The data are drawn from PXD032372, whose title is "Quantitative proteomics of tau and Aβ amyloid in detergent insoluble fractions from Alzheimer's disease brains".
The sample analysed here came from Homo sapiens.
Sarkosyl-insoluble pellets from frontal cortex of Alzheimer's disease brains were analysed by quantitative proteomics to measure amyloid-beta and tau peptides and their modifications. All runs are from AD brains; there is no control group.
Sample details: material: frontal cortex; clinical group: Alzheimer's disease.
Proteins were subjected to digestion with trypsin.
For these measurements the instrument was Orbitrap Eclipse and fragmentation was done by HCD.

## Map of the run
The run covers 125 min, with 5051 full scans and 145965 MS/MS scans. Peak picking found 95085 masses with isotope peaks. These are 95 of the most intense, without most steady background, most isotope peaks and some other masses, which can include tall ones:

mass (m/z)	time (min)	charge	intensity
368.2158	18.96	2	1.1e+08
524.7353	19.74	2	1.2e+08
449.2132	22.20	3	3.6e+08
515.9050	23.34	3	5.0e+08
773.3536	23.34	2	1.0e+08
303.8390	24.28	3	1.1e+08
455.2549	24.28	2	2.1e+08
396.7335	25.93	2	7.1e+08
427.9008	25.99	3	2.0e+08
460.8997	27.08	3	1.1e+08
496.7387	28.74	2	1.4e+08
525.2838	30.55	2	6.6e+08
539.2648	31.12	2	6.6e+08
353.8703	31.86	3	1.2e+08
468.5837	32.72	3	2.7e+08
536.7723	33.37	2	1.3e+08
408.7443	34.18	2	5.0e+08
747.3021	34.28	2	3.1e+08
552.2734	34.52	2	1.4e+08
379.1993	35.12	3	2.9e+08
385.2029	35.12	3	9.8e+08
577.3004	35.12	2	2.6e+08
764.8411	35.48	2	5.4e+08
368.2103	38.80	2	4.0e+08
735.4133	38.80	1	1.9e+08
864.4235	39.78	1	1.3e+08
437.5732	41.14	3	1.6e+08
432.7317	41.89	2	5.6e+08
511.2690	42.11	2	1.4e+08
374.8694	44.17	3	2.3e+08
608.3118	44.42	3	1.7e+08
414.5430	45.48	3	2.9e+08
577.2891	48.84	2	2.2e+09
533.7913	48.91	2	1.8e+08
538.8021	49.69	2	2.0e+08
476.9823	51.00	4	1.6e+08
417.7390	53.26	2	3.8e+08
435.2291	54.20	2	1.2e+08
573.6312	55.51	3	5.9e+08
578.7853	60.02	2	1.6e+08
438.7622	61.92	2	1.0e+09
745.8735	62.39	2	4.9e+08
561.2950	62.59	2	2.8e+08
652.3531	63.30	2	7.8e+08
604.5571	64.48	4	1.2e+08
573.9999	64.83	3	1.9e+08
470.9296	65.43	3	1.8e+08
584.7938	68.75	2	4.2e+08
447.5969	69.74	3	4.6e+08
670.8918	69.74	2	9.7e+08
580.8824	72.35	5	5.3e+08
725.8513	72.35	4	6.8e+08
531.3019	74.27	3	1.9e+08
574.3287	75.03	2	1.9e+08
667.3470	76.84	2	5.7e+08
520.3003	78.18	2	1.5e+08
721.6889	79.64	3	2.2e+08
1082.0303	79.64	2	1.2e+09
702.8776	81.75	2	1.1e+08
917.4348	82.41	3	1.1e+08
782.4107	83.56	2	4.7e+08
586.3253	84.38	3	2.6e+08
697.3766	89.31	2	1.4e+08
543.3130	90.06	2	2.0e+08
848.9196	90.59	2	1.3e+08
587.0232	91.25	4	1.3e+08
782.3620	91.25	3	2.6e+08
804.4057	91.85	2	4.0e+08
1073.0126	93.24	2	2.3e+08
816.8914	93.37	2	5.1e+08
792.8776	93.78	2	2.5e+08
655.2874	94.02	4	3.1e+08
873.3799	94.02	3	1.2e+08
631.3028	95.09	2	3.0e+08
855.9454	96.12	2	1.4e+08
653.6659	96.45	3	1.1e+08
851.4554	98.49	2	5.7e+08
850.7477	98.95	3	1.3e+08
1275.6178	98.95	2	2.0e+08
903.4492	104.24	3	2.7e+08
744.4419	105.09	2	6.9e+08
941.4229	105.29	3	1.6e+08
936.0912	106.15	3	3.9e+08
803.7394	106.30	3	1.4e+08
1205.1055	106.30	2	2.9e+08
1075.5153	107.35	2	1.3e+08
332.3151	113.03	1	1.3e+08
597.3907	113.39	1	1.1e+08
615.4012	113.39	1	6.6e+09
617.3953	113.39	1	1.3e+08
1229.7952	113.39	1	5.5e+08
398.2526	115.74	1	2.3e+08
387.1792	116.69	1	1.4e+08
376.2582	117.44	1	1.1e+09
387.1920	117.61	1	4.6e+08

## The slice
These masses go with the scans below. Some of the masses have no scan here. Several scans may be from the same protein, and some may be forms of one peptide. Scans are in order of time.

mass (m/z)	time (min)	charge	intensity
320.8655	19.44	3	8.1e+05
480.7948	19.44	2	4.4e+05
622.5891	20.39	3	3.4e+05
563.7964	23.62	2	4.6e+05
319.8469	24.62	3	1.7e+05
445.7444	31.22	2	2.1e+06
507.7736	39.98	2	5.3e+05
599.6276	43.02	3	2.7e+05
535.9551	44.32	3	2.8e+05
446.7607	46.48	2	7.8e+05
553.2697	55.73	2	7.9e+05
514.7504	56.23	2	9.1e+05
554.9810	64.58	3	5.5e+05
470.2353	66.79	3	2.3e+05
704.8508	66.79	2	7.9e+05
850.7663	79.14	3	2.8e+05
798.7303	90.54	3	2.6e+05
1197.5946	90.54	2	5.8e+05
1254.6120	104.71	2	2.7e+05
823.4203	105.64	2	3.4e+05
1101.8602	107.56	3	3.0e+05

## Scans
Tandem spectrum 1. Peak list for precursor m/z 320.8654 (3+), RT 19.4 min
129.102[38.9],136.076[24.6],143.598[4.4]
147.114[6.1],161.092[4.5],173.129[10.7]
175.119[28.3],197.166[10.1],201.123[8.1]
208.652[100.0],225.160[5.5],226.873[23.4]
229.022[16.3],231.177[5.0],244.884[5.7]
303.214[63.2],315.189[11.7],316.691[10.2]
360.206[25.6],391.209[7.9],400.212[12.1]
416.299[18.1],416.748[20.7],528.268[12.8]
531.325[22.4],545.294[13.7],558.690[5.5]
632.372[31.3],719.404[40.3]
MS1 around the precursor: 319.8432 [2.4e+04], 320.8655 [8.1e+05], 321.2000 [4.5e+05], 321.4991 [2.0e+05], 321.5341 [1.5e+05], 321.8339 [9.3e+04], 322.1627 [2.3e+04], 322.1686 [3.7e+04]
Putative IDs:
1. KLSTDLKR, very strong
From: Arf-GAP with GTPase, ANK repeat and PH domain-containing protein 3 (AGAP3, Q96P47)
Peak annotations: 143.60 = y(2)-NH3²⁺, 173.13 = int LS-CO, 175.12 = y(1), 201.12 = int LS, 208.65 = y(3)²⁺, 225.16 = b(2)-NH3, 303.21 = y(2), 315.19 = p-NH3³⁺, 316.69 = y(5)²⁺, 360.21 = y(6)²⁺, 416.30 = y(3), 416.75 = y(7)²⁺, 528.27 = b(5)-NH3, 531.33 = y(4), 545.29 = b(5), 632.37 = y(5), 719.40 = y(6)

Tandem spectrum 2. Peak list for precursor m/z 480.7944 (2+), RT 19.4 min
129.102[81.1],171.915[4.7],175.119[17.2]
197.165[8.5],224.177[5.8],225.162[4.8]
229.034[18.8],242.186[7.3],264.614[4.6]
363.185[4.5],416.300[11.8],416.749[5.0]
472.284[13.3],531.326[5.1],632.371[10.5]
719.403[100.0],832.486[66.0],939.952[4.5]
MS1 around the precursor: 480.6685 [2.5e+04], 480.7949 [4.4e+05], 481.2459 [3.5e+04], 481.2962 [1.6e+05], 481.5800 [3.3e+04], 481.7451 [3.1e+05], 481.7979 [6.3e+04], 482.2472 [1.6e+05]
Same neutral mass as scan 1, in a different charge state and at about the same time. Recurring here: that scan's y(1), y(3), y(4), y(5), y(6) and y(7)²⁺.
Putative IDs:
1. KLSTDLKR, very strong
From: Arf-GAP with GTPase, ANK repeat and PH domain-containing protein 3 (AGAP3, Q96P47)
Peak annotations: 175.12 = y(1), 224.18 = b(2)-H2O, 225.16 = b(2)-NH3, 242.19 = b(2), 416.30 = y(3), 416.75 = y(7)²⁺, 472.28 = p-NH3²⁺, 531.33 = y(4), 632.37 = y(5), 719.40 = y(6), 832.49 = y(7)

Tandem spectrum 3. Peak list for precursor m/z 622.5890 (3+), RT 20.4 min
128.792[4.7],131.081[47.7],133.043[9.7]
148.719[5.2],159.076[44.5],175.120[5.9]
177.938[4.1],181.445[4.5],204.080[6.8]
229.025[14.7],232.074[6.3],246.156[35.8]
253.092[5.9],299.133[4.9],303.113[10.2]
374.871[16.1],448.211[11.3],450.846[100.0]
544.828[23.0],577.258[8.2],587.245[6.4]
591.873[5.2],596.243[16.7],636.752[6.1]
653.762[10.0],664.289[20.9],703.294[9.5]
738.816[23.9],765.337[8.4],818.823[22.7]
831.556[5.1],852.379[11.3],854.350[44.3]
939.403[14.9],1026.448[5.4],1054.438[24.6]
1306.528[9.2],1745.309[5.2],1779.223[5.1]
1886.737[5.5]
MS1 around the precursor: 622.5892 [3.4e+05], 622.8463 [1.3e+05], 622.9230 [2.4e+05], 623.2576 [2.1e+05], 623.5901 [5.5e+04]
Putative IDs:
1. SAAC(+57.02)AVDHDSSTSESDAR, very strong
From: Isoform 2 of Ephexin-1 (NGEF, Q8N5V2-2)
Peak annotations: 131.08 = a(2), 133.04 = imm(C(cam)), 159.08 = b(2), 175.12 = y(1), 204.08 = int AC(+57.02)-CO, 232.07 = int AC(+57.02), 246.16 = y(2), 253.09 = int DH, 303.11 = int AAC(+57.02), 448.21 = y(4), 577.26 = y(5), 587.25 = y(11)-H2O²⁺, 596.24 = y(11)²⁺, 653.76 = y(12)²⁺, 664.29 = y(6), 703.29 = y(13)²⁺, 738.82 = y(14)²⁺, 765.34 = y(7), 818.82 = y(15)²⁺, 852.38 = y(8), 854.35 = y(16)²⁺, 939.40 = y(9), 1054.44 = y(10), 1306.53 = y(12)

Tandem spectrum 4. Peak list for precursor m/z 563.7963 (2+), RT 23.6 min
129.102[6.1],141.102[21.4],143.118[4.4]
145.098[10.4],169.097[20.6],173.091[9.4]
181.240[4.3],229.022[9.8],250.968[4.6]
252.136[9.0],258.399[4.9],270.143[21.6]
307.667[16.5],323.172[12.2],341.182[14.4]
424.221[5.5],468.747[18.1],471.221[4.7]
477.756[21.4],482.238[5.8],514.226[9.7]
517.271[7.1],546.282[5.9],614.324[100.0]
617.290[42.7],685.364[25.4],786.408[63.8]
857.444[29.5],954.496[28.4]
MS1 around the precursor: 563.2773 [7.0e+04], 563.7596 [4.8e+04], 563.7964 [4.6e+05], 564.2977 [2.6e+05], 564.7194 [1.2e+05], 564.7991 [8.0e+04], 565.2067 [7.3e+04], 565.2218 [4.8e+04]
Putative IDs:
1. ATPATAPGTSPR, very strong
From: Arf-GAP with GTPase, ANK repeat and PH domain-containing protein 3 (AGAP3, Q96P47)
Peak annotations: 141.10 = int PA-CO, 145.10 = a(2), 169.10 = int PA, 173.09 = b(2), 252.14 = b(3)-H2O, 270.14 = b(3), 307.67 = y(6)²⁺, 323.17 = b(4)-H2O, 341.18 = b(4), 424.22 = b(5)-H2O, 468.75 = y(10)-H2O²⁺, 477.76 = y(10)²⁺, 517.27 = y(5), 614.32 = y(6), 685.36 = y(7), 786.41 = y(8), 857.44 = y(9), 954.50 = y(10)

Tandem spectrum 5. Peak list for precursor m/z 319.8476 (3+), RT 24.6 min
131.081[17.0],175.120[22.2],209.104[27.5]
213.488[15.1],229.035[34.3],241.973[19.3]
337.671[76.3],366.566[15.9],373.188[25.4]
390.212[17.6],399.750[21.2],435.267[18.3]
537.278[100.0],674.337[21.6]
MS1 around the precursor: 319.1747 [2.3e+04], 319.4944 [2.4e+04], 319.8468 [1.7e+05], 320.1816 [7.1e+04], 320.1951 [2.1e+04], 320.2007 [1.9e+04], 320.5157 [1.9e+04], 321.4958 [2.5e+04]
Putative IDs:
1. VLAHFSQR, very strong
From: PH and SEC7 domain-containing protein 1 (PSD, A5PKW4)
Peak annotations: 175.12 = y(1), 209.10 = int AH, 337.67 = y(5)²⁺, 373.19 = y(6)²⁺, 390.21 = y(3), 537.28 = y(4), 674.34 = y(5)

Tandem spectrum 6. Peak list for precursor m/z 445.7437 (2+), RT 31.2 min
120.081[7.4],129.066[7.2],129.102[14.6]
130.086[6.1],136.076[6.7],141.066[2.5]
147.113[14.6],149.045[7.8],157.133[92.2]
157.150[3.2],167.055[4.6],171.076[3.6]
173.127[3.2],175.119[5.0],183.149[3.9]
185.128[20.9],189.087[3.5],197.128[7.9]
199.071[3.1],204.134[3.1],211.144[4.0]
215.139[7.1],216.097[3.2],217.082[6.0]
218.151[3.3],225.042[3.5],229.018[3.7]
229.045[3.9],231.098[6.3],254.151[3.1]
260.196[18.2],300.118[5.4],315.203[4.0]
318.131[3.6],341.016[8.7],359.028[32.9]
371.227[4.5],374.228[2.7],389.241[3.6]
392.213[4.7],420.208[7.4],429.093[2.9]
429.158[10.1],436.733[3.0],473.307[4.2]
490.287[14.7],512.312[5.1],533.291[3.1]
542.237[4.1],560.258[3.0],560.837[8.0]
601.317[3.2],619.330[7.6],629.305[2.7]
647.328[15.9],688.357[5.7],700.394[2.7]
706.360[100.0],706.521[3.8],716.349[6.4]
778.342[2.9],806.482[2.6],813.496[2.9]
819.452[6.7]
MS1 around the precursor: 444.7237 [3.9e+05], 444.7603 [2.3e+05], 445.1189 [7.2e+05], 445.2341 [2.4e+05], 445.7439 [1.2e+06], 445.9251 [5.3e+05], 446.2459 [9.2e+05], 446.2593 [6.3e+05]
Putative IDs:
1. ALSETELK, very strong
From: PH and SEC7 domain-containing protein 1 (PSD, A5PKW4)
Peak annotations: 129.10 = y(1)-H2O, 130.09 = y(1)-NH3, 147.11 = y(1), 157.13 = a(2), 185.13 = b(2), 189.09 = int SE-CO, 199.07 = int SE-H2O, 217.08 = int SE, 231.10 = int ET, 254.15 = b(3)-H2O, 260.20 = y(2), 300.12 = int SET-H2O, 318.13 = int SET, 371.23 = y(3)-H2O, 389.24 = y(3), 490.29 = y(4), 601.32 = y(5)-H2O, 619.33 = y(5), 688.36 = y(6)-H2O, 706.36 = y(6), 819.45 = y(7)

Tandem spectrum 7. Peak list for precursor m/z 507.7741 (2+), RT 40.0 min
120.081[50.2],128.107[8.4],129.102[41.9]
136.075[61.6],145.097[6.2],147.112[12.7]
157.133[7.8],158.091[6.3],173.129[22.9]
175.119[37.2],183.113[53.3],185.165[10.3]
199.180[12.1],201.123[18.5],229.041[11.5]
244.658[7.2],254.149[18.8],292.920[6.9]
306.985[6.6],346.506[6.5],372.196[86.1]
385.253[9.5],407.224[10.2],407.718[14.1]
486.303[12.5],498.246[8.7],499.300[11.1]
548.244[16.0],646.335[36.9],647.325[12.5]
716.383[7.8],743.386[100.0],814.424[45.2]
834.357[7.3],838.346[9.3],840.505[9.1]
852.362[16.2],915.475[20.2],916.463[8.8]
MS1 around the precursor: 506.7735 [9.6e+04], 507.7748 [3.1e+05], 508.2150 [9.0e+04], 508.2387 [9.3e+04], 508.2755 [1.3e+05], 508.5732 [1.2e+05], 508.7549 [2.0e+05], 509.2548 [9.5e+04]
Putative IDs:
1. VTAPC(+57.02)TPLR, very strong
From: PH and SEC7 domain-containing protein 1 (PSD, A5PKW4)
Peak annotations: 158.09 = y(1)-NH3, 173.13 = a(2), 175.12 = y(1), 183.11 = b(2)-H2O, 201.12 = b(2), 254.15 = b(3)-H2O, 372.20 = y(6)²⁺, 385.25 = y(3), 407.72 = y(7)²⁺, 486.30 = y(4), 646.34 = y(5), 743.39 = y(6), 814.42 = y(7), 915.48 = y(8)

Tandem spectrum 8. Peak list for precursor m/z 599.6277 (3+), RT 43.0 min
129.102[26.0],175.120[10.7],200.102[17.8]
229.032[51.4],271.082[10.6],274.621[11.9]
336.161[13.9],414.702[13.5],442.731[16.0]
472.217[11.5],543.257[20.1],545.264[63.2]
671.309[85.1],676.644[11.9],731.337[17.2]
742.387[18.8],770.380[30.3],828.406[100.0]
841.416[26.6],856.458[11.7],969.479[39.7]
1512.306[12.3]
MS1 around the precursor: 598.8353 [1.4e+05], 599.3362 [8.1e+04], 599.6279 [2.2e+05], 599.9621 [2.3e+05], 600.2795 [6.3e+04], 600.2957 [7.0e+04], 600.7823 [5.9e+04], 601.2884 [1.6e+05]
Putative IDs:
1. RGEEAQVAQPWPEGSR, very strong
From: Isoform 3 of Diacylglycerol kinase zeta (DGKZ, Q13574-3)
Peak annotations: 175.12 = y(1), 200.10 = int AQ, 336.16 = b(6)²⁺, 414.70 = y(7)²⁺, 472.22 = b(4), 543.26 = b(5), 545.26 = y(5), 671.31 = b(6), 731.34 = y(6), 742.39 = a(7), 770.38 = b(7), 828.41 = y(7), 841.42 = b(8), 969.48 = b(9)

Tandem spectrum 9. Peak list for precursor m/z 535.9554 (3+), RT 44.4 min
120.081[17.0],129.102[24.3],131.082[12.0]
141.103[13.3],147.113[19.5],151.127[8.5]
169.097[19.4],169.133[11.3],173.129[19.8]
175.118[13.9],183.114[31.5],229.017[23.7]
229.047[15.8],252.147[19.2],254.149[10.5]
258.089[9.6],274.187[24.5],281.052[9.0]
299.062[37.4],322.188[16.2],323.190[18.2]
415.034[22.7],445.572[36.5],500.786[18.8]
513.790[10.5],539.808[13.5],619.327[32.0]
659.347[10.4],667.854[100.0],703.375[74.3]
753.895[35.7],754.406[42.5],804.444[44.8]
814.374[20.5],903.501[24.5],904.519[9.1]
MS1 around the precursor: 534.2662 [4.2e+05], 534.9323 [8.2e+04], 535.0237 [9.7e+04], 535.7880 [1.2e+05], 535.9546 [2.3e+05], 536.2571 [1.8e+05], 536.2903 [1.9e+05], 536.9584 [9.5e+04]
Putative IDs:
1. VTAPC(+57.02)TPLRGPPSPR, strong
From: PH and SEC7 domain-containing protein 1 (PSD, A5PKW4)
Peak annotations: 173.13 = a(2), 175.12 = y(1), 183.11 = b(2)-H2O, 254.15 = b(3)-H2O, 445.57 = y(12)³⁺, 619.33 = y(11)²⁺, 659.35 = b(13)-NH3²⁺, 667.85 = b(13)²⁺, 703.38 = y(13)²⁺, 753.90 = y(14)²⁺

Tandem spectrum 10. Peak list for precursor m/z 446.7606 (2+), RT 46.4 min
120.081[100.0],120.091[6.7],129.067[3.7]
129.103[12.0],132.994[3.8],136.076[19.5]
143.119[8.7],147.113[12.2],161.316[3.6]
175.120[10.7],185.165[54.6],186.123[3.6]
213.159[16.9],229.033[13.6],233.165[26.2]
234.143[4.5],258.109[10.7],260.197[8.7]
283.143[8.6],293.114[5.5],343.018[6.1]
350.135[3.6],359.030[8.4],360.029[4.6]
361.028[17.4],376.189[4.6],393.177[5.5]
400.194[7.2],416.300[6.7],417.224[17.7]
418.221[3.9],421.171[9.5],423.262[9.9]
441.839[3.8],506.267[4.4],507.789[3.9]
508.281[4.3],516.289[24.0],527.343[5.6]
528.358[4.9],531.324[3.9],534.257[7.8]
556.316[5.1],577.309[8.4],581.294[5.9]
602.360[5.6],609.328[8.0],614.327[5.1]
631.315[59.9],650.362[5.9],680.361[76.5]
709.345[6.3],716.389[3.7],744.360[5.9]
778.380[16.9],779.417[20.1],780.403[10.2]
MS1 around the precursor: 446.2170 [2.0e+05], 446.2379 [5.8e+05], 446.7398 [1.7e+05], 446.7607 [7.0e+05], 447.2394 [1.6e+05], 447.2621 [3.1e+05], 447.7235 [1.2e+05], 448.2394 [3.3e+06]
Putative IDs:
1. LVAGEYLK, very strong
From: PH and SEC7 domain-containing protein 1 (PSD, A5PKW4)
Peak annotations: 129.10 = y(1)-H2O, 136.08 = imm(Y), 147.11 = y(1), 185.17 = a(2), 213.16 = b(2), 258.11 = int AGE, 260.20 = y(2), 350.14 = int GEY, 421.17 = int AGEY, 423.26 = y(3), 609.33 = y(5), 680.36 = y(6)

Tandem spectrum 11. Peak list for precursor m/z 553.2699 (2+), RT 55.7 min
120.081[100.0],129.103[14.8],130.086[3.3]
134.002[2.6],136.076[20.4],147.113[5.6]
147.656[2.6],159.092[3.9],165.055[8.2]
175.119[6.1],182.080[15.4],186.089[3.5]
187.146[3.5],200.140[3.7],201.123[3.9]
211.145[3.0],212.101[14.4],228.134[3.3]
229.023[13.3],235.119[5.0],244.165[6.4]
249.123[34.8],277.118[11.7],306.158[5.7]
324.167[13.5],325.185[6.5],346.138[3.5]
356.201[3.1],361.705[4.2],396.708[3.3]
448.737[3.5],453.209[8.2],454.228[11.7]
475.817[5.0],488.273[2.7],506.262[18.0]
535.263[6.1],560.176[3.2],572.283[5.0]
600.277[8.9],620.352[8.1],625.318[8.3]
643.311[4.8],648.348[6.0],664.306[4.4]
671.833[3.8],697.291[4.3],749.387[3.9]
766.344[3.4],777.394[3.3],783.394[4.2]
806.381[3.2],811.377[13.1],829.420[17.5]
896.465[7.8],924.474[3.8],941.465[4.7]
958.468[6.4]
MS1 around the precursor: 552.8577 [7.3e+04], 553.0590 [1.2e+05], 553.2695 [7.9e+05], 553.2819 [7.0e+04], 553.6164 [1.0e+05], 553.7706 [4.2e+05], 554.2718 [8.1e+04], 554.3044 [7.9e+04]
Putative IDs:
1. FESVHPNIY, very strong
From: Arf-GAP with GTPase, ANK repeat and PH domain-containing protein 3 (AGAP3, Q96P47) (or a close relative)
Peak annotations: 120.08 = imm(F), 136.08 = imm(Y), 182.08 = y(1), 200.14 = int NI-CO, 212.10 = int PN, 228.13 = int NI, 235.12 = int HP, 249.12 = a(2), 277.12 = b(2), 306.16 = int SVH-H2O, 324.17 = int SVH, 325.19 = int PNI, 346.14 = b(3)-H2O, 453.21 = int ESVH, 454.23 = b(8)-NH3²⁺, 506.26 = y(4), 572.28 = a(5), 600.28 = b(5), 643.31 = y(5), 811.38 = b(7), 829.42 = y(7), 896.47 = a(8), 924.47 = b(8), 958.47 = y(8)

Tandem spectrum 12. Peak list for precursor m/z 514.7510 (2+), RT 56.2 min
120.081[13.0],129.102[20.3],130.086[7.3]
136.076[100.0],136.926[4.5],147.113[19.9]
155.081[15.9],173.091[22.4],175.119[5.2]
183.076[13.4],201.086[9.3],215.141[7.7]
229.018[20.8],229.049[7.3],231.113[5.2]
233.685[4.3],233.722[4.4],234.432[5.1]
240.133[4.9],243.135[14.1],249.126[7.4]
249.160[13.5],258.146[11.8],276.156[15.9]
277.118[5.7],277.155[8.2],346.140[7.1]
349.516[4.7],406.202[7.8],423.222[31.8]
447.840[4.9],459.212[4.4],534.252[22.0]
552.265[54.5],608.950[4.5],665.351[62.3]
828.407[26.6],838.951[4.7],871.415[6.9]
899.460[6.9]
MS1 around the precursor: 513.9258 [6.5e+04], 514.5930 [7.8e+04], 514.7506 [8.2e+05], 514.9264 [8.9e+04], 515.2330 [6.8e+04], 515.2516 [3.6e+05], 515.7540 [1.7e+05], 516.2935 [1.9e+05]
Putative IDs:
1. EAYLEFEK, very strong
From: PH and SEC7 domain-containing protein 1 (PSD, A5PKW4)
Peak annotations: 120.08 = imm(F), 129.10 = y(1)-H2O, 130.09 = y(1)-NH3, 136.08 = imm(Y), 147.11 = y(1), 173.09 = a(2), 183.08 = b(2)-H2O, 201.09 = b(2), 215.14 = int LE-CO, 243.14 = int LE, 249.16 = int YL-CO, 258.15 = y(2)-H2O, 276.16 = y(2), 277.12 = int EF, 277.16 = int YL, 346.14 = b(3)-H2O, 406.20 = y(3)-NH3, 423.22 = y(3), 534.25 = y(4)-H2O, 552.27 = y(4), 665.35 = y(5), 828.41 = y(6), 899.46 = y(7)

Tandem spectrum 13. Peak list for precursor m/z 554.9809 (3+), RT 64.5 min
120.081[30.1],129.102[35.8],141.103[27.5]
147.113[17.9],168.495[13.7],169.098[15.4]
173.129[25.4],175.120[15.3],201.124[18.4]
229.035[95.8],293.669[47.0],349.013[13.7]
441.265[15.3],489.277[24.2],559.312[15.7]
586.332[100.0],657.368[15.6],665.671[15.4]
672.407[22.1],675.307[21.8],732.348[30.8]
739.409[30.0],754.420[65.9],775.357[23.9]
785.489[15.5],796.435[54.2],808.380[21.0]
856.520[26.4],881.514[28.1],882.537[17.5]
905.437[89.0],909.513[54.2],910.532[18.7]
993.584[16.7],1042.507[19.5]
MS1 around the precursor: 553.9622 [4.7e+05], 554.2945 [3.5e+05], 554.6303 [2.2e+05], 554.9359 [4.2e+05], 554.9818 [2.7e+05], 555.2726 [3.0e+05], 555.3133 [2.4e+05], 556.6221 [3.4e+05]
Putative IDs:
1. ASVRPLN(+0.98)GLPAPGGLSR, strong
From: PH and SEC7 domain-containing protein 1 (PSD, A5PKW4)
Peak annotations: 175.12 = y(1), 293.67 = y(6)²⁺, 489.28 = y(5), 586.33 = y(6), 657.37 = y(7), 739.41 = b(7), 754.42 = y(8), 796.44 = b(8), 881.51 = a(9), 909.51 = b(9)

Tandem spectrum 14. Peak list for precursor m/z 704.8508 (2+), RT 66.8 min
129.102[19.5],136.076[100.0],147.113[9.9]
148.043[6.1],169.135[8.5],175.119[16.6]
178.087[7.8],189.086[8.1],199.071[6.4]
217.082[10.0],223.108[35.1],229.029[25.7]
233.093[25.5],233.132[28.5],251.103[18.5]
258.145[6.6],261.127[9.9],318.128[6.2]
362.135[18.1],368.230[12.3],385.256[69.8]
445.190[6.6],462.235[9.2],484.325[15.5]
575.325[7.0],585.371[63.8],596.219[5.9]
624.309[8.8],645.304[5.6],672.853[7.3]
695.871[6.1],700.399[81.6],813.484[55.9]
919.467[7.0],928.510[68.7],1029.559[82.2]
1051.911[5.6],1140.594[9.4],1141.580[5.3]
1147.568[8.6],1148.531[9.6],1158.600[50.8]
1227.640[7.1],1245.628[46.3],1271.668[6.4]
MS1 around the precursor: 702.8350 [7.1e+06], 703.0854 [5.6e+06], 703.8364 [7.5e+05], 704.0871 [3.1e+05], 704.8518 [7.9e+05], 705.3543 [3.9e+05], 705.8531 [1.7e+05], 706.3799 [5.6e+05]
Putative IDs:
1. YSETDLDTVPLR, very strong
From: PH and SEC7 domain-containing protein 1 (PSD, A5PKW4)
Peak annotations: 136.08 = imm(Y), 175.12 = y(1), 189.09 = int SE-CO, 199.07 = int SE-H2O, 217.08 = int SE, 223.11 = a(2), 233.09 = b(2)-H2O, 251.10 = b(2), 318.13 = int SET, 362.14 = b(3)-H2O, 368.23 = y(3)-NH3, 385.26 = y(3), 445.19 = int TDLD, 484.33 = y(4), 585.37 = y(5), 596.22 = b(5), 700.40 = y(6), 813.48 = y(7), 928.51 = y(8), 1029.56 = y(9), 1140.59 = y(10)-H2O, 1141.58 = y(10)-NH3, 1158.60 = y(10), 1245.63 = y(11)

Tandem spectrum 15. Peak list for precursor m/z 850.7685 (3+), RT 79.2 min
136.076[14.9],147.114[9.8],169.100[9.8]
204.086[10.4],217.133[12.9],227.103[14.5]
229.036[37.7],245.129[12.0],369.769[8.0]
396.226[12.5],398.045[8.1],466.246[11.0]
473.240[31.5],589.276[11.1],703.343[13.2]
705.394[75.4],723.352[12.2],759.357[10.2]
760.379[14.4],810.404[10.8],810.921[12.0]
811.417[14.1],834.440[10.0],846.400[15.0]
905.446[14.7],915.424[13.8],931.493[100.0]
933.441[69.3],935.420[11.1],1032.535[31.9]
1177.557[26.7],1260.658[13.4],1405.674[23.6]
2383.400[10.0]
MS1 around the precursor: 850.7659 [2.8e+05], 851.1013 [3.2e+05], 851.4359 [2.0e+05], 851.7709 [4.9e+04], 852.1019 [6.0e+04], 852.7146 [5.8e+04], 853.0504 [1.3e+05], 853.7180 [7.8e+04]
Putative IDs:
1. RISGGSGSGSSPFLDLTPEPGAAVYK, strong
From: PH and SEC7 domain-containing protein 1 (PSD, A5PKW4)
Peak annotations: 136.08 = imm(Y), 147.11 = y(1), 217.13 = int PF-CO, 227.10 = int PE, 245.13 = int PF, 396.23 = int PGAAV, 466.25 = y(9)²⁺, 473.24 = int PFLD, 589.28 = b(13)²⁺, 703.34 = b(15)²⁺, 705.39 = y(7), 810.40 = b(17)²⁺, 834.44 = y(8), 846.40 = b(10), 905.45 = a(11), 915.42 = b(11)-H2O, 931.49 = y(9), 933.44 = b(11), 1032.54 = y(10), 1177.56 = b(13), 1260.66 = y(12), 1405.67 = b(15)

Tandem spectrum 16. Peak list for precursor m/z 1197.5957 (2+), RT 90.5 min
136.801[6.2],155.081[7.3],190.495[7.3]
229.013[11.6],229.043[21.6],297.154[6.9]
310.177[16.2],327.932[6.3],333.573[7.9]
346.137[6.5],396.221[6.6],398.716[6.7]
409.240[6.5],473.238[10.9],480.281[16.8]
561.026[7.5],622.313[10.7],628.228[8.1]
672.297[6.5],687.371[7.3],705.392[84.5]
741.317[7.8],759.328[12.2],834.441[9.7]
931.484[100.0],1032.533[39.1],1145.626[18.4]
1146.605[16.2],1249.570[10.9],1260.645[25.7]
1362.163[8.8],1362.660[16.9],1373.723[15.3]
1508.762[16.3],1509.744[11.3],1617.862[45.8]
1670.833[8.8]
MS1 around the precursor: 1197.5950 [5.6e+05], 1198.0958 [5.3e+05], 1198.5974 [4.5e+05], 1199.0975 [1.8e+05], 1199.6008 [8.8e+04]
Against scan 15, the neutral mass is about 156.11 Da lighter. The peaks in common include that scan's y(7), y(8), y(9), y(10) and y(12). Shifted by that mass: scan 15's b(15) to 1249.57 (b(14) here).
Putative IDs:
1. ISGGSGSGSSPFLDLTPEPGAAVYK, strong
From: PH and SEC7 domain-containing protein 1 (PSD, A5PKW4)
Peak annotations: 155.08 = int PG, 297.15 = b(4)-H2O, 310.18 = y(2), 396.22 = int PGAAV, 409.24 = y(3), 473.24 = int PFLD, 480.28 = y(4), 622.31 = y(12)-NH3²⁺, 672.30 = b(9)-H2O, 687.37 = y(13)²⁺, 705.39 = y(7), 759.33 = b(10)-H2O, 834.44 = y(8), 931.48 = y(9), 1032.53 = y(10), 1145.63 = y(11), 1249.57 = b(14), 1260.65 = y(12), 1362.66 = b(15), 1373.72 = y(13), 1617.86 = y(15)

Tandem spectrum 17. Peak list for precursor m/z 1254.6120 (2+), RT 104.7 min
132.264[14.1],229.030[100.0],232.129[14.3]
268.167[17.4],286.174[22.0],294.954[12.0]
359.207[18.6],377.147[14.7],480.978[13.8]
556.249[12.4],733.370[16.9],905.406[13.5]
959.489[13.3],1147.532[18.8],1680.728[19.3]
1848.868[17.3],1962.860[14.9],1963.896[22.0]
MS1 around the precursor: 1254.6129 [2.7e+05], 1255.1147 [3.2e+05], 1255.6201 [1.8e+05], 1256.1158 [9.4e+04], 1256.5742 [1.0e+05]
Putative IDs:
1. LATLFGGPADTGFLNQGDTWSSPR, strong
From: PH and SEC7 domain-containing protein 1 (PSD, A5PKW4)
Peak annotations: 268.17 = b(3)-H2O, 286.17 = b(3), 359.21 = y(3), 733.37 = y(6), 905.41 = y(8), 1147.53 = y(10), 1680.73 = y(15), 1848.87 = y(17), 1962.86 = y(19)

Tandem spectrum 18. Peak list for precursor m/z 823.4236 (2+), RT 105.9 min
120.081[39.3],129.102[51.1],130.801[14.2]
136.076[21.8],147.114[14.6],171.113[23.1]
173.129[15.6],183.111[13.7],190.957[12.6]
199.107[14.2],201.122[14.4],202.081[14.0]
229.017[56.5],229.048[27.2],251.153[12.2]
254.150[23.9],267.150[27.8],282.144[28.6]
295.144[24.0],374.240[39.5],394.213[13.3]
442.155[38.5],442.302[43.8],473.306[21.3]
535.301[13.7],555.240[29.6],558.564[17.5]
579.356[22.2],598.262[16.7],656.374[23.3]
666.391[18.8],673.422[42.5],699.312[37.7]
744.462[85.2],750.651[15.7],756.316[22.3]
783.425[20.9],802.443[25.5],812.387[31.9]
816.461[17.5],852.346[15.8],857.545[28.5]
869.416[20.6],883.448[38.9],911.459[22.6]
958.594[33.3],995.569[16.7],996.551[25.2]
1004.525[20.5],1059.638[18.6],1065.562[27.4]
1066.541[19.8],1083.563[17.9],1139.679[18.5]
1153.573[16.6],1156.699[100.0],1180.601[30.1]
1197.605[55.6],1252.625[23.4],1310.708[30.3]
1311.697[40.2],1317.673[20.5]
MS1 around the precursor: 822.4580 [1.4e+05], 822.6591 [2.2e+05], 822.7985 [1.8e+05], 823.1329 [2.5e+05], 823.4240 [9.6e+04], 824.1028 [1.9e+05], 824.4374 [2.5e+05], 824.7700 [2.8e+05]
Putative IDs:
1. FFVFTGMTLDQALR, strong
From: PH and SEC7 domain-containing protein 1 (PSD, A5PKW4)
Peak annotations: 120.08 = imm(F), 267.15 = a(2), 295.14 = b(2), 394.21 = b(3), 812.39 = b(7)-H2O, 816.46 = y(7), 1004.53 = y(9), 1252.63 = y(11)

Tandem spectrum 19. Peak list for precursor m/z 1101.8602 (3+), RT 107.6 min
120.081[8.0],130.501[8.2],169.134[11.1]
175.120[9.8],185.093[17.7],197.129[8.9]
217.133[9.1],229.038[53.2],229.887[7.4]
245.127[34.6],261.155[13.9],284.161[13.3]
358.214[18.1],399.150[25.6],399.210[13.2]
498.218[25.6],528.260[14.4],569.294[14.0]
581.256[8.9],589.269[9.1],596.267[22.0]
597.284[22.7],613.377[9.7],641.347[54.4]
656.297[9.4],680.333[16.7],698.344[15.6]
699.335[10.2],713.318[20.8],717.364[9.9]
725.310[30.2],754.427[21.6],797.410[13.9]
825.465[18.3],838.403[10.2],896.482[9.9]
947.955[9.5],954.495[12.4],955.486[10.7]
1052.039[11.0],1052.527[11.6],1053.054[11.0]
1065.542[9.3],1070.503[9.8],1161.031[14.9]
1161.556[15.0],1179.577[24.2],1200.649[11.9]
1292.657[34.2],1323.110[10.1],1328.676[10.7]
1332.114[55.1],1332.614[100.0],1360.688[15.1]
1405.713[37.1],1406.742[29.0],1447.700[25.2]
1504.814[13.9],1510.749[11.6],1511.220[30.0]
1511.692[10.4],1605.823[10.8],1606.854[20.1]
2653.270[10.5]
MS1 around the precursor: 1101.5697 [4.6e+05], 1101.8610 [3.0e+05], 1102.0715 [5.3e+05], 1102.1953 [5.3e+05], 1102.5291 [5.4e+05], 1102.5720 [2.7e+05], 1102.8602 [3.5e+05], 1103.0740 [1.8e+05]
Putative IDs:
1. SPVPFLPGTSPSADGPDSFSC(+57.02)VFEAILESHR, very strong
From: PH and SEC7 domain-containing protein 1 (PSD, A5PKW4)
Peak annotations: 120.08 = imm(F), 175.12 = y(1), 185.09 = b(2), 284.16 = b(3), 358.21 = int PFL, 399.21 = y(3), 528.26 = y(4), 641.35 = y(5), 754.43 = y(6), 825.47 = y(7), 896.48 = b(9), 954.50 = y(8), 1161.03 = y(21)²⁺, 1200.65 = y(10), 1323.11 = y(25)-H2O²⁺, 1332.11 = y(25)²⁺, 1332.61 = y(25)²⁺ iso1, 1360.69 = y(11), 1447.70 = y(12)

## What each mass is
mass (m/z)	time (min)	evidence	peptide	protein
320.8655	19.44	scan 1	KLSTDLKR	AGAP3
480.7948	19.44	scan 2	KLSTDLKR	AGAP3
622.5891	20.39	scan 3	SAAC(+57.02)AVDHDSSTSESDAR	NGEF
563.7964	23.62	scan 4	ATPATAPGTSPR	AGAP3
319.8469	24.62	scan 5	VLAHFSQR	PSD
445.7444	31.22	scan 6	ALSETELK	PSD
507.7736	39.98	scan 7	VTAPC(+57.02)TPLR	PSD
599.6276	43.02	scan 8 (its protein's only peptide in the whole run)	RGEEAQVAQPWPEGSR	DGKZ (rests on one peptide)
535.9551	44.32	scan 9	VTAPC(+57.02)TPLRGPPSPR	PSD
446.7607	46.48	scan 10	LVAGEYLK	PSD
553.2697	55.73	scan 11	FESVHPNIY	AGAP3 (or a close relative)
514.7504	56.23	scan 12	EAYLEFEK	PSD
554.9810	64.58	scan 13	ASVRPLN(+0.98)GLPAPGGLSR	PSD
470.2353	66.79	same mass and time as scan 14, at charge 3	YSETDLDTVPLR	PSD
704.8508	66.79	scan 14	YSETDLDTVPLR	PSD
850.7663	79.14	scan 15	RISGGSGSGSSPFLDLTPEPGAAVYK	PSD
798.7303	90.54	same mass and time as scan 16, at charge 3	ISGGSGSGSSPFLDLTPEPGAAVYK	PSD
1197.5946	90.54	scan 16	ISGGSGSGSSPFLDLTPEPGAAVYK	PSD
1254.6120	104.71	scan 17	LATLFGGPADTGFLNQGDTWSSPR	PSD
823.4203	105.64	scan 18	FFVFTGMTLDQALR	PSD
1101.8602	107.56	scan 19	SPVPFLPGTSPSADGPDSFSC(+57.02)VFEAILESHR	PSD

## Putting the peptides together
- Scans 1, 2, 4 and 11: 3 peptides of Arf-GAP with GTPase, ANK repeat and PH domain-containing protein 3 (AGAP3, Q96P47). These scans cover residues 40-48, 217-224 and 434-445 of its 875 residues. 1 of the peptides could also come from a close relative.
- Scans 5, 6, 7, 9, 10, 12, 13, 14, 15, 16, 17, 18 and 19: 13 peptides of PH and SEC7 domain-containing protein 1 (PSD, A5PKW4). These scans cover residues 63-77, 109-125, 203-226, 283-294, 384-414, 589-610, 628-635, 734-759, 807-814 and 942-949 of its 1024 residues.